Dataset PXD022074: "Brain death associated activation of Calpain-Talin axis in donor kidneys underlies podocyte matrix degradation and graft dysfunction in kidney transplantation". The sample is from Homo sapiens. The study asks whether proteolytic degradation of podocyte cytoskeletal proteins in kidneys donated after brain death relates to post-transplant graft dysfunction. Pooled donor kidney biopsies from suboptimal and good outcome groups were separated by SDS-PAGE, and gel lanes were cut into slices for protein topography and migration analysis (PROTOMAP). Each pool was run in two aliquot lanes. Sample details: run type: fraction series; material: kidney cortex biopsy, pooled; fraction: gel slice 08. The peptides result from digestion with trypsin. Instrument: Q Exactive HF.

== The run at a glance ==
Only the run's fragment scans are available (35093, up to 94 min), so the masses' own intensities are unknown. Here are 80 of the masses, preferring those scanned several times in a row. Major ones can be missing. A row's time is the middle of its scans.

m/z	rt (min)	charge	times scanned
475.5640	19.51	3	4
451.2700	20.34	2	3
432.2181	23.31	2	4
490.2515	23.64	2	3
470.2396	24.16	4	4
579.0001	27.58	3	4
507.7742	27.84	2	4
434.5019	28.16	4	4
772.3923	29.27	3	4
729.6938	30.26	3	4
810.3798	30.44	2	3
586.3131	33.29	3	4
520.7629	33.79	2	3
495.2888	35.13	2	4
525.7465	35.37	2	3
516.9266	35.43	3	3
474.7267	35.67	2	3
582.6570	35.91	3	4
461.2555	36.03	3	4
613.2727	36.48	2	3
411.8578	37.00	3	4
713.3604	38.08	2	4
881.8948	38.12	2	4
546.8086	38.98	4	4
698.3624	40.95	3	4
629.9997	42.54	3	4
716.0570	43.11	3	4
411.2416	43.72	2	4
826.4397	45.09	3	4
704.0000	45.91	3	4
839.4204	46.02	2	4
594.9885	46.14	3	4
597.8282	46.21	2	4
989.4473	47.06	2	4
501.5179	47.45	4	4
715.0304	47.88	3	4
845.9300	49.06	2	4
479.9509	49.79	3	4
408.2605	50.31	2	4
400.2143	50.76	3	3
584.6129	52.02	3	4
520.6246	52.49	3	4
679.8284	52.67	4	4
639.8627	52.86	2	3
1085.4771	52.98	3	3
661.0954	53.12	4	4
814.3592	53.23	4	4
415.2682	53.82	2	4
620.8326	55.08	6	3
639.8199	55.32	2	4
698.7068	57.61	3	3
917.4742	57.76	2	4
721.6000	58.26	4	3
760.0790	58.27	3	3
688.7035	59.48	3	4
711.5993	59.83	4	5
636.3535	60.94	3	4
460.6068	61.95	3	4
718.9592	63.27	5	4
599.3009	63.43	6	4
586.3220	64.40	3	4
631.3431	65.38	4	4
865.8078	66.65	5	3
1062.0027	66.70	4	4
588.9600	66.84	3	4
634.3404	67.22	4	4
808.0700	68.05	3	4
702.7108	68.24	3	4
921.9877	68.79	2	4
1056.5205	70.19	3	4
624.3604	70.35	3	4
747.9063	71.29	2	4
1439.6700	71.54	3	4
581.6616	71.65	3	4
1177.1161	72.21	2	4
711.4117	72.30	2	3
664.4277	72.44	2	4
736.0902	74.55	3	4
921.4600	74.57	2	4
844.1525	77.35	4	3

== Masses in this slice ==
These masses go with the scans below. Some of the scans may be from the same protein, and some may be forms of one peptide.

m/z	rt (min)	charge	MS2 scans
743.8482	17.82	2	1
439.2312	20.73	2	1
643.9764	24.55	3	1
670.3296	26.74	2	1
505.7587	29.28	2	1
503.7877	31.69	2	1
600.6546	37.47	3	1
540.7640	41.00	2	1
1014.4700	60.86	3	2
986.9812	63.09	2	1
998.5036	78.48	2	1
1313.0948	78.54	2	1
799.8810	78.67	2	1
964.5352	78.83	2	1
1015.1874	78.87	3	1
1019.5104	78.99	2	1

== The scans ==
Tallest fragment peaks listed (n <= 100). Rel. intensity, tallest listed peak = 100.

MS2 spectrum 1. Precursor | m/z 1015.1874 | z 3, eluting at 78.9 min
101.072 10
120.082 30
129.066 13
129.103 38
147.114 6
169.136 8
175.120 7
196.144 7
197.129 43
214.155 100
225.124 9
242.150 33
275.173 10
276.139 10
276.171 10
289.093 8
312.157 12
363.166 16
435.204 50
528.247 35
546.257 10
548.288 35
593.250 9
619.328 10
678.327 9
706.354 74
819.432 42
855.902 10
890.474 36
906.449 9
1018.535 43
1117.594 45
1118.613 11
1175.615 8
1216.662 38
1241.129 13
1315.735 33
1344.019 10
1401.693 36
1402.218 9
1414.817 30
Peptide: QISSFMSEISDEFKVVVVQAISALC(+57.02)QK [99%]
Source protein: Coatomer subunit gamma-1 (COPG1, Q9Y678)
Matched peaks: 214.155 a2, 706.354 y6, 435.204 y3, 1117.594 y10, 1018.535 y9, 819.432 y7, 1216.662 y11, 129.103 y1-H2O, 890.474 y8, 1401.693 y25++, 548.288 y4, 1315.735 y12, 242.150 b2, 120.082 immonium F, 1414.817 y13, 1241.129 y22++, 312.157 b3-NH3, 546.257 b5-NH3, 275.173 y2, 101.072 a1, 855.902 b15-H2O++, 276.171 int(FK), 619.328 y5, 225.124 b2-NH3, 1175.615 y21++, 147.114 y1

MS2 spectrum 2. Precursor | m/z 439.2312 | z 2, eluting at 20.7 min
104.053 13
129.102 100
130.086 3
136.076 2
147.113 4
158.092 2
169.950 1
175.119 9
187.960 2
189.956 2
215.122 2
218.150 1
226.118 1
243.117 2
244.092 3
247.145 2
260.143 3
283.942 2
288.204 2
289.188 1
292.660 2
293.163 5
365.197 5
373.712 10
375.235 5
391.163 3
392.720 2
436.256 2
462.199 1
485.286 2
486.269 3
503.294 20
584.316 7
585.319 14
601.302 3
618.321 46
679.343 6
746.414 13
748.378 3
Peptide: MKDQSLR [99%]
Source protein: Protein phosphatase 1 regulatory subunit 21 (PPP1R21, Q6ZMI0)
Matched peaks: 618.321 y5, 503.294 y4, 746.414 y6, 104.053 immonium M, 373.712 y6++, 175.119 y1, 375.235 y3, 365.197 y6-NH3++, 486.269 y4-NH3, 244.092 int(DQ), 260.143 b2, 243.117 b2-NH3, 485.286 y4-H2O, 158.092 y1-NH3, 288.204 y2

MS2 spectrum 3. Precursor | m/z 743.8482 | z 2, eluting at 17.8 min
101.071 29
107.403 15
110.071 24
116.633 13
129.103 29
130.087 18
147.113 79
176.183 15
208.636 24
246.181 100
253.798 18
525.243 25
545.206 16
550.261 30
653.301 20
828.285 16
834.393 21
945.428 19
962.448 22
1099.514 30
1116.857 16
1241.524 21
Peptide: TSQAHQSNSNADVK [90%]
Source protein: Solute carrier organic anion transporter family member 4C1 (SLCO4C1, Q6ZQN7)
Matched peaks: 246.181 y2, 147.113 y1, 550.261 y10++, 1099.514 y10, 129.103 y1-H2O, 101.071 immonium Q, 525.243 b5, 110.071 immonium H, 962.448 y9, 834.393 y8, 1241.524 b12, 653.301 b6, 945.428 y9-NH3, 130.087 y1-NH3

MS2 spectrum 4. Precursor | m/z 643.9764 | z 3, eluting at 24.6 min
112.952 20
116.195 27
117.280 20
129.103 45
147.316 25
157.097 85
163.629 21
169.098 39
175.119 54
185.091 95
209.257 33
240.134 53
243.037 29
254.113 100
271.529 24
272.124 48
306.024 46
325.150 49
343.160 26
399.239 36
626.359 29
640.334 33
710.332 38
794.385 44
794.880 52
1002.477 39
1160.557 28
Peptide: SPSAPAATSSASSSTSSYKR [90%]
Source protein: Leucine-rich repeat-containing protein 41 (LRRC41, Q15345)
Matched peaks: 254.113 b3-H2O, 185.091 b2, 157.097 a2, 175.119 y1, 240.134 int(APA), 794.880 y16++ isotope, 325.150 b4-H2O, 272.124 b3, 794.385 y16++, 169.098 int(AP), 1002.477 y9, 710.332 y14++, 640.334 y5, 1160.557 y11, 343.160 b4

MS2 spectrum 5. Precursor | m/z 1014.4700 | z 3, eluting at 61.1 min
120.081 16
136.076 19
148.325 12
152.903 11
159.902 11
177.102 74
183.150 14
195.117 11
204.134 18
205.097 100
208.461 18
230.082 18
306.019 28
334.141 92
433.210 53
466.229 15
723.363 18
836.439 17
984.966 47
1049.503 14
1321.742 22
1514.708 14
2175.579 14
Peptide: GFEVVYM(+15.99)TEPIDEYC(+57.02)VQQLKEFDGK as its M+1 isotope [75%] / GFEVIYM(+15.99)SEPIDEYC(+57.02)VQQLKEFDGK as its M+1 isotope [15%]
The fragments do not clearly separate these candidates.
Source protein: Heat shock protein HSP 90-beta (HSP90AB1, P08238) (or a close relative), if the peptide is right
Matched peaks for the first candidate: 205.097 b2, 334.141 b3, 177.102 a2, 433.210 b4, 984.966 y16++, 136.076 immonium Y, 204.134 y2, 723.363 y6, 836.439 y7, 120.081 immonium F, 466.229 y4, 1049.503 y17++, 1514.708 y12

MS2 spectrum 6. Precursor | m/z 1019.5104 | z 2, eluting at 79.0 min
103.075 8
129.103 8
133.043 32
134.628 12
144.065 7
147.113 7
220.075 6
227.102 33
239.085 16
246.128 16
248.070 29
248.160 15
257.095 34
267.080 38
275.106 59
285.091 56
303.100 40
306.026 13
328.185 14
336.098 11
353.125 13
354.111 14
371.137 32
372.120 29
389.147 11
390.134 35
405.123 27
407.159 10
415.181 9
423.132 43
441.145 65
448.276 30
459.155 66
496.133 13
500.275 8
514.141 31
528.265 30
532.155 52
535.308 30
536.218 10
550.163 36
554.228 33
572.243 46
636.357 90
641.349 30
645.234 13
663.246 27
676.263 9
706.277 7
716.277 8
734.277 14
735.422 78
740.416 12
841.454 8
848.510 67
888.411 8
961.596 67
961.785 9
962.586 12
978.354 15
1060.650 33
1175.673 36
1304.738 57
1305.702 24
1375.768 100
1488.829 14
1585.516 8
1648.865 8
Peptide: (+26.02)-EM(+15.99)SC(+57.02)IAEDVIIVTSSLTK [90%]
Source protein: Coatomer subunit gamma-1 (COPG1, Q9Y678)
Matched peaks: 1375.768 y13, 636.357 y6, 735.422 y7, 961.596 y9, 848.510 y8, 275.106 a2, 1304.738 y12, 285.091 b2-H2O, 532.155 b4-H2O, 303.100 b2, 1175.673 y11, 550.163 b4, 390.134 b3, 1060.650 y10, 133.043 immonium C(cam), 535.308 y5, 448.276 y4, 248.070 int(SC(+57.02)), 372.120 b3-H2O, 663.246 b5, 978.354 b8, 248.160 y2, 734.277 b6, 1488.829 y14, 328.185 int(DVI), 645.234 b5-H2O, 415.181 int(AEDV), 716.277 b6-H2O, 129.103 y1-H2O, 1648.865 y15, 147.113 y1, 220.075 int(SC(+57.02)-CO)

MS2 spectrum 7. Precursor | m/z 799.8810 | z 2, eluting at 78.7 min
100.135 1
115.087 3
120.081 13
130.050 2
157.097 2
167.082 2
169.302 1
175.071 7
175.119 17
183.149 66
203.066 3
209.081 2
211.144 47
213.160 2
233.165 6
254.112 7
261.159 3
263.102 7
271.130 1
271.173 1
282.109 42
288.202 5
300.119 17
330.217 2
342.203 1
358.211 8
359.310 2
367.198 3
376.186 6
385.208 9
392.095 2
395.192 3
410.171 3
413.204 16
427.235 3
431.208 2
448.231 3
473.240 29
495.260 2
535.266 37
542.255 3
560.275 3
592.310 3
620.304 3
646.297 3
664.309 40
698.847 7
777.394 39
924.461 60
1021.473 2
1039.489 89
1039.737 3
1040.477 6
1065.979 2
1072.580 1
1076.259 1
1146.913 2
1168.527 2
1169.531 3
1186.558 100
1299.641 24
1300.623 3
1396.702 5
Peptide: DSPLFDFIESC(+57.02)LR [99%]
Source protein: Coatomer subunit gamma-1 (COPG1, Q9Y678)
Matched peaks: 1186.558 y9, 1039.489 y8, 183.149 int(PL-CO), 924.461 y7, 211.144 int(PL), 282.109 b3-H2O, 664.309 y5, 777.394 y6, 535.266 y4, 473.240 int(PLFD), 1299.641 y10, 300.119 b3, 175.119 y1, 413.204 b4, 120.081 immonium F, 385.208 a4, 358.211 int(PLF), 263.102 int(FD), 698.847 y11++, 175.071 a2, 233.165 int(LF-CO), 376.186 int(LFD), 288.202 y2, 1396.702 y11, 448.231 y3, 560.275 b5, 395.192 b4-H2O, 646.297 y5-H2O, 620.304 int(PLFDF), 203.066 b2, 261.159 int(LF), 410.171 int(FDF), 1169.531 y9-NH3, 431.208 y3-NH3, 1021.473 y8-H2O, 271.173 y2-NH3

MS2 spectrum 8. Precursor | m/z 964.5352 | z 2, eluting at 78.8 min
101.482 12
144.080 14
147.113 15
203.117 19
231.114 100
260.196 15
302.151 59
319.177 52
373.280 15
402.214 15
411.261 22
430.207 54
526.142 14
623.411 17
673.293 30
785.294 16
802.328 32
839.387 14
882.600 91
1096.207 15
Peptide: (+26.02)-FGAQNEEMLPSILVLLK [90%]
Source protein: Coatomer subunit gamma-1 (COPG1, Q9Y678)
Matched peaks: 231.114 b2, 882.600 y8, 302.151 b3, 430.207 b4, 802.328 b7, 673.293 b6, 411.261 int(LPSI), 203.117 a2, 623.411 int(PSILVL), 147.113 y1, 402.214 a4, 260.196 y2, 373.280 y3

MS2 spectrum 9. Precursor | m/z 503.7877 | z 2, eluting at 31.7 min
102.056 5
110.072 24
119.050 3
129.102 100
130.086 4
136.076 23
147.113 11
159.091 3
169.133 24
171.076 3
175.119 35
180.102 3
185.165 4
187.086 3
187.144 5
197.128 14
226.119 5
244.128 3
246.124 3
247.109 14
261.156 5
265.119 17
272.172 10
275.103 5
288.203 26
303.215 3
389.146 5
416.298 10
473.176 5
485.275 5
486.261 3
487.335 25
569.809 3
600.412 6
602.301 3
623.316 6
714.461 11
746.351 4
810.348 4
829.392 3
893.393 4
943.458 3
Peptide: EYNLALKR [99%]
Source protein: Leucine-rich repeat-containing protein 41 (LRRC41, Q15345)
Matched peaks: 175.119 y1, 487.335 y4, 136.076 immonium Y, 265.119 a2, 714.461 y6, 416.298 y3, 600.412 y5, 389.146 b3-H2O, 275.103 b2-H2O, 102.056 a1, 303.215 y2

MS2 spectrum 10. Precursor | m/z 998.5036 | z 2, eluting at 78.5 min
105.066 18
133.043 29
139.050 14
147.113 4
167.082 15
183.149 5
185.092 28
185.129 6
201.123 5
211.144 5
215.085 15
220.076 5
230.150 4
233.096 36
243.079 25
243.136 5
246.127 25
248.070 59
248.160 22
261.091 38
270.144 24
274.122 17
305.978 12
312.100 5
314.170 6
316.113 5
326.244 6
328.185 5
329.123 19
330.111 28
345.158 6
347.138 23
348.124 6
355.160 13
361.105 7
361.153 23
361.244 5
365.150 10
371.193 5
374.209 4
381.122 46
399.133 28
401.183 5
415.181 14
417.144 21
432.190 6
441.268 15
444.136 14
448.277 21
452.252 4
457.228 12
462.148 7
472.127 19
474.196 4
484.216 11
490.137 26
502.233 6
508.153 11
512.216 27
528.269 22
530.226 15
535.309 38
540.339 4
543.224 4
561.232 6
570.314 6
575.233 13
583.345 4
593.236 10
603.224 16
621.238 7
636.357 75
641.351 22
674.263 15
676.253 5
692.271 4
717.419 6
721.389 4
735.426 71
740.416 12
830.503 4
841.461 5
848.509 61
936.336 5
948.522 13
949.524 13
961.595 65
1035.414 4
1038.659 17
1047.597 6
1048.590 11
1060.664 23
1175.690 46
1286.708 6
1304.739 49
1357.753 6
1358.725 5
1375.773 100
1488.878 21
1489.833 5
Relative to scan 6, the neutral mass is about 42.01 Da lighter. Recurring here: that scan's y6, y7, y8, y9, y10, y11, y12 and y13. Moved by the same mass: scan 6's b2 to 261.091, b3 to 348.124, b4 to 508.153, b5 to 621.238, b6 to 692.271.
Peptide: EMSC(+57.02)IAEDVIIVTSSLTK [99%]
Source protein: Coatomer subunit gamma-1 (COPG1, Q9Y678)
Matched peaks: 1375.773 y13, 636.357 y6, 735.426 y7, 961.595 y9, 848.509 y8, 248.070 int(SC(+57.02)), 1304.739 y12, 1175.690 y11, 261.091 b2, 535.309 y5, 233.096 a2, 133.043 immonium C(cam), 330.111 b3-H2O, 243.079 b2-H2O, 246.127 int(C(+57.02)I-CO), 1060.664 y10, 361.153 int(SC(+57.02)I), 248.160 y2, 448.277 y4, 274.122 int(C(+57.02)I), 603.224 b5-H2O, 441.268 int(DVII), 674.263 b6-H2O, 415.181 int(AEDV), 457.228 int(EDVI), 508.153 b4, 621.238 b5, 432.190 int(SC(+57.02)IA), 345.158 int(C(+57.02)IA), 1357.753 y13-H2O, 348.124 b3, 185.129 int(IA), 326.244 int(VII), 717.419 y7-H2O, 314.170 int(IAE), 361.244 y3, 201.123 int(VT), 220.076 int(SC(+57.02)-CO), 316.113 int(AED), 936.336 b8, 328.185 int(DVI), 230.150 y2-H2O, 830.503 y8-H2O, 692.271 b6, 147.113 y1, 1035.414 b9

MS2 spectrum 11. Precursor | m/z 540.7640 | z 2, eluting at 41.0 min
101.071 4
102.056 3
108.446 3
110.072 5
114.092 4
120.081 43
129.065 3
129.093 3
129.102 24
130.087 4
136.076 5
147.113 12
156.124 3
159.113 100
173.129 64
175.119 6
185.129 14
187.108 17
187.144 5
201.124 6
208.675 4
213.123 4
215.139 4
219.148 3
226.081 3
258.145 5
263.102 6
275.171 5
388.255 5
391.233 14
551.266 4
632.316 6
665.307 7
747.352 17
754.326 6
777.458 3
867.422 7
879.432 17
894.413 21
Peptide: SVFDEDLQK [99%]
Source protein: Protein phosphatase 1 regulatory subunit 21 (PPP1R21, Q6ZMI0)
Matched peaks: 159.113 a2, 120.081 immonium F, 129.102 y1-H2O, 894.413 y7, 747.352 y6, 187.108 b2, 147.113 y1, 263.102 int(FD), 275.171 y2, 258.145 y2-NH3, 388.255 y3, 101.071 immonium Q, 130.087 y1-NH3, 102.056 immonium E

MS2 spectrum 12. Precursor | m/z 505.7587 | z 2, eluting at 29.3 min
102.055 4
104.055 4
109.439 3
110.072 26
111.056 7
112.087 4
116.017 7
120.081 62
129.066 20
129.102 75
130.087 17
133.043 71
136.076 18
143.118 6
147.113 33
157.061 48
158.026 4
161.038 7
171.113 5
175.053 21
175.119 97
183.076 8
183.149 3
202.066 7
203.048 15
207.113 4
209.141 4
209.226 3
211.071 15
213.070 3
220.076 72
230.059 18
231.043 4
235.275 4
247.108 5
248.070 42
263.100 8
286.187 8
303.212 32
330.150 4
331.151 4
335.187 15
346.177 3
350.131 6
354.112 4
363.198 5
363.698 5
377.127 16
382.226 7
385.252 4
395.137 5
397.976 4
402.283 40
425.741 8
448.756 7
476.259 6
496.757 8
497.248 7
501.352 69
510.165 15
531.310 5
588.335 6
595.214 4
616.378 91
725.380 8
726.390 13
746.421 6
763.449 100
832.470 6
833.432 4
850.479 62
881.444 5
Peptide: C(+57.02)SFDVVKR [99%]
Source protein: Coatomer subunit gamma-1 (COPG1, Q9Y678)
Matched peaks: 763.449 y6, 175.119 y1, 616.378 y5, 220.076 a2, 133.043 a1, 501.352 y4, 120.081 immonium F, 850.479 y7, 248.070 b2, 402.283 y3, 303.212 y2, 230.059 b2-H2O, 377.127 b3-H2O, 510.165 b4, 263.100 int(FD), 286.187 y2-NH3, 425.741 y7++, 496.757 precursor-H2O++, 382.226 y6++, 497.248 precursor-NH3++, 746.421 y6-NH3, 832.470 y7-H2O, 395.137 b3, 112.087 immonium R-NH3, 385.252 y3-NH3

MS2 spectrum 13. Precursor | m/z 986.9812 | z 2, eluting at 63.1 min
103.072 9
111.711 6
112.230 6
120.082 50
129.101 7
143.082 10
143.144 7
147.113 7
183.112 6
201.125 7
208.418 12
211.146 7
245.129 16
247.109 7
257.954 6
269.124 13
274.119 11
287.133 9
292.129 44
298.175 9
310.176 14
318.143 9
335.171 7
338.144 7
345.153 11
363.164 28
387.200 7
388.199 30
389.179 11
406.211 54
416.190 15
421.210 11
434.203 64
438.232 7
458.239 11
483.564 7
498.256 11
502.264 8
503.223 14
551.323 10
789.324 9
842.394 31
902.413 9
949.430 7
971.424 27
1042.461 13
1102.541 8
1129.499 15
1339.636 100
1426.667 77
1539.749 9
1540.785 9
Peptide: AASGFISPLSAEC(+57.02)MLQYK [99%]
Source protein: Protein phosphatase 1 regulatory subunit 21 (PPP1R21, Q6ZMI0)
Matched peaks: 1339.636 y11, 1426.667 y12, 434.203 b5, 120.082 immonium F, 292.129 int(QY), 842.394 y6, 363.164 int(ASGF), 971.424 y7, 1129.499 y9, 416.190 b5-H2O, 310.176 y2, 269.124 b4-H2O, 1042.461 y8, 498.256 int(PLSAE), 421.210 y3-NH3, 143.082 b2, 551.323 y4, 298.175 int(ISP), 287.133 b4, 1539.749 y13, 129.101 y1-H2O, 147.113 y1, 438.232 y3, 211.146 int(PL), 201.125 int(IS), 183.112 int(IS-H2O)

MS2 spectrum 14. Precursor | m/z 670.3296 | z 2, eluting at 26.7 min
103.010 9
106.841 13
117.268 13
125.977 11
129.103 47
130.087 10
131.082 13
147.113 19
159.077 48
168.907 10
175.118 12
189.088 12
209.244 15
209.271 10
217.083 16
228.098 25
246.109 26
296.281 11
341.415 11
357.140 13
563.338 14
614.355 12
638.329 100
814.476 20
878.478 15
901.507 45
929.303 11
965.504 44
Peptide: TGSESSIDRLM(+15.99)K [99%]
Source protein: Coatomer subunit gamma-1 (COPG1, Q9Y678)
Matched peaks: 638.329 precursor-CH4SO++, 159.077 b2, 129.103 y1-H2O, 901.507 y8-CH4SO, 965.504 y8, 246.109 b3, 228.098 b3-H2O, 814.476 y7-CH4SO, 147.113 y1, 878.478 y7, 563.338 y4, 357.140 b4-H2O, 131.082 a2, 130.087 y1-NH3

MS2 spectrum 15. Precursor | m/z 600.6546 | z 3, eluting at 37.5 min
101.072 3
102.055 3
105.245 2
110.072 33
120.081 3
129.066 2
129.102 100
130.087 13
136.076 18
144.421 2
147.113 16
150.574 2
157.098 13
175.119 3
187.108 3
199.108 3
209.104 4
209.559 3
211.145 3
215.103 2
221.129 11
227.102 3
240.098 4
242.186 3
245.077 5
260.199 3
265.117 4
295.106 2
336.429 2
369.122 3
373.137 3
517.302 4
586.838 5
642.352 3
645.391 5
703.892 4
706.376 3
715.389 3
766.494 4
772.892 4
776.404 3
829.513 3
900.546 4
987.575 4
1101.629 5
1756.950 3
Peptide: GVVDEQANSAALKEQLK [99%]
Source protein: Protein phosphatase 1 regulatory subunit 21 (PPP1R21, Q6ZMI0)
Matched peaks: 129.102 a2, 147.113 y1, 157.098 b2, 130.087 y1-NH3, 1101.629 y10, 586.838 y11++, 645.391 y5, 245.077 int(DE), 772.892 y14++, 900.546 y8, 987.575 y9, 517.302 y4, 642.352 y12-NH3++, 187.108 int(VD-CO), 101.072 immonium Q, 242.186 y2-H2O, 260.199 y2, 715.389 y13++, 102.055 immonium E, 829.513 y7, 706.376 y13-H2O++, 373.137 int(DEQ), 215.103 int(VD)

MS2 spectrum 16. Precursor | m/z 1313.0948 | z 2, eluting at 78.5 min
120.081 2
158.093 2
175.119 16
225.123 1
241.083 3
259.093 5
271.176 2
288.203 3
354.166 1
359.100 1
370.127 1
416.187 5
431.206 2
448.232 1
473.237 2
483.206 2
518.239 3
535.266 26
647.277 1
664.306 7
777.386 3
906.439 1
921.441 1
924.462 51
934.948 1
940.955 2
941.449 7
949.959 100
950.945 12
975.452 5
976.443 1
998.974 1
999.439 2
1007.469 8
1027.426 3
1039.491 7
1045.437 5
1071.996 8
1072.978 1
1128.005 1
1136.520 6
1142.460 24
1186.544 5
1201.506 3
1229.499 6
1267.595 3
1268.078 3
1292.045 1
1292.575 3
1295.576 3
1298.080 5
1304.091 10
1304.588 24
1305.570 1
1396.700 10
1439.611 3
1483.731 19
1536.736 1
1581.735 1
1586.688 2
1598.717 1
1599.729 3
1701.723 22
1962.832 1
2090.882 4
Against scan 7, the neutral mass is about 1026.43 Da heavier. Recurring here: scan 7's y3, y4, y5, y6, y7, y8, y9 and y11. Moved by the same mass: that scan's b2 to 1229.499 (b11 here), b4 to 1439.611 (b13 here), b5 to 1586.688 (b14 here).
Peptide: (-17.03)-QLEEEDGSRDSPLFDFIESC(+57.02)LR [99%]
Source protein: Coatomer subunit gamma-1 (COPG1, Q9Y678)
Matched peaks: 949.959 y16++, 924.462 y7, 535.266 y4, 1142.460 b10, 1304.588 precursor-NH3++, 1701.723 b15, 1483.731 y12, 175.119 y1, 1396.700 y11, 1304.091 precursor-H2O++, 1071.996 y18++, 1007.469 y17++, 664.306 y5, 941.449 y16-NH3++, 1039.491 y8, 1136.520 y19++, 1229.499 b11, 416.187 int(DGSR), 1186.544 y9, 259.093 int(EE), 2090.882 b18, 1027.426 b9, 777.386 y6, 518.239 y4-NH3, 288.203 y2, 241.083 int(EE-H2O), 1439.611 b13, 431.206 y3-NH3, 158.093 y1-NH3, 940.955 y16-H2O++, 271.176 y2-NH3, 483.206 b4, 1586.688 b14, 473.237 int(PLFD), 120.081 immonium F, 999.439 a9, 354.166 b3, 906.439 y7-H2O, 1128.005 y19-NH3++, 921.441 y15++, 647.277 y5-NH3, 1581.735 y13-NH3, 998.974 y17-NH3++, 225.123 b2, 448.232 y3

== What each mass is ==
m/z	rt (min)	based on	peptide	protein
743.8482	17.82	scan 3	TSQAHQSNSNADVK	SLCO4C1
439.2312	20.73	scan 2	MKDQSLR	PPP1R21
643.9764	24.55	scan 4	SPSAPAATSSASSSTSSYKR	LRRC41
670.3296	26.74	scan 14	TGSESSIDRLM(+15.99)K	COPG1
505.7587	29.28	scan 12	C(+57.02)SFDVVKR	COPG1
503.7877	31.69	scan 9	EYNLALKR	LRRC41
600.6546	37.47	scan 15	GVVDEQANSAALKEQLK	PPP1R21
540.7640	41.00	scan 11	SVFDEDLQK	PPP1R21
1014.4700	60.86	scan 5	GFEVVYM(+15.99)TEPIDEYC(+57.02)VQQLKEFDGK as its M+1 isotope (uncertain)	HSP90AB1 (or a close relative), if the peptide is right
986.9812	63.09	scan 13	AASGFISPLSAEC(+57.02)MLQYK	PPP1R21
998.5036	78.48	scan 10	EMSC(+57.02)IAEDVIIVTSSLTK	COPG1
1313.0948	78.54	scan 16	(-17.03)-QLEEEDGSRDSPLFDFIESC(+57.02)LR	COPG1
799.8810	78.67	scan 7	DSPLFDFIESC(+57.02)LR	COPG1
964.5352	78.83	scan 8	(+26.02)-FGAQNEEMLPSILVLLK	COPG1
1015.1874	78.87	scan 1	QISSFMSEISDEFKVVVVQAISALC(+57.02)QK	COPG1
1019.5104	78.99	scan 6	(+26.02)-EM(+15.99)SC(+57.02)IAEDVIIVTSSLTK	COPG1

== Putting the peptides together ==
- Scans 1, 6, 7, 8, 10, 12, 14 and 16: 7 peptides of Coatomer subunit gamma-1 (COPG1, Q9Y678). These scans cover residues 94-111, 169-176, 239-260, 351-389 and 498-514 of its 874 residues.
- Scans 2, 11, 13 and 15: 4 peptides of Protein phosphatase 1 regulatory subunit 21 (PPP1R21, Q6ZMI0). These scans cover residues 30-53, 106-114 and 504-521 of its 780 residues.
- Scans 4 and 9: 2 peptides of Leucine-rich repeat-containing protein 41 (LRRC41, Q15345). These scans cover residues 357-376 and 641-648 of its 812 residues.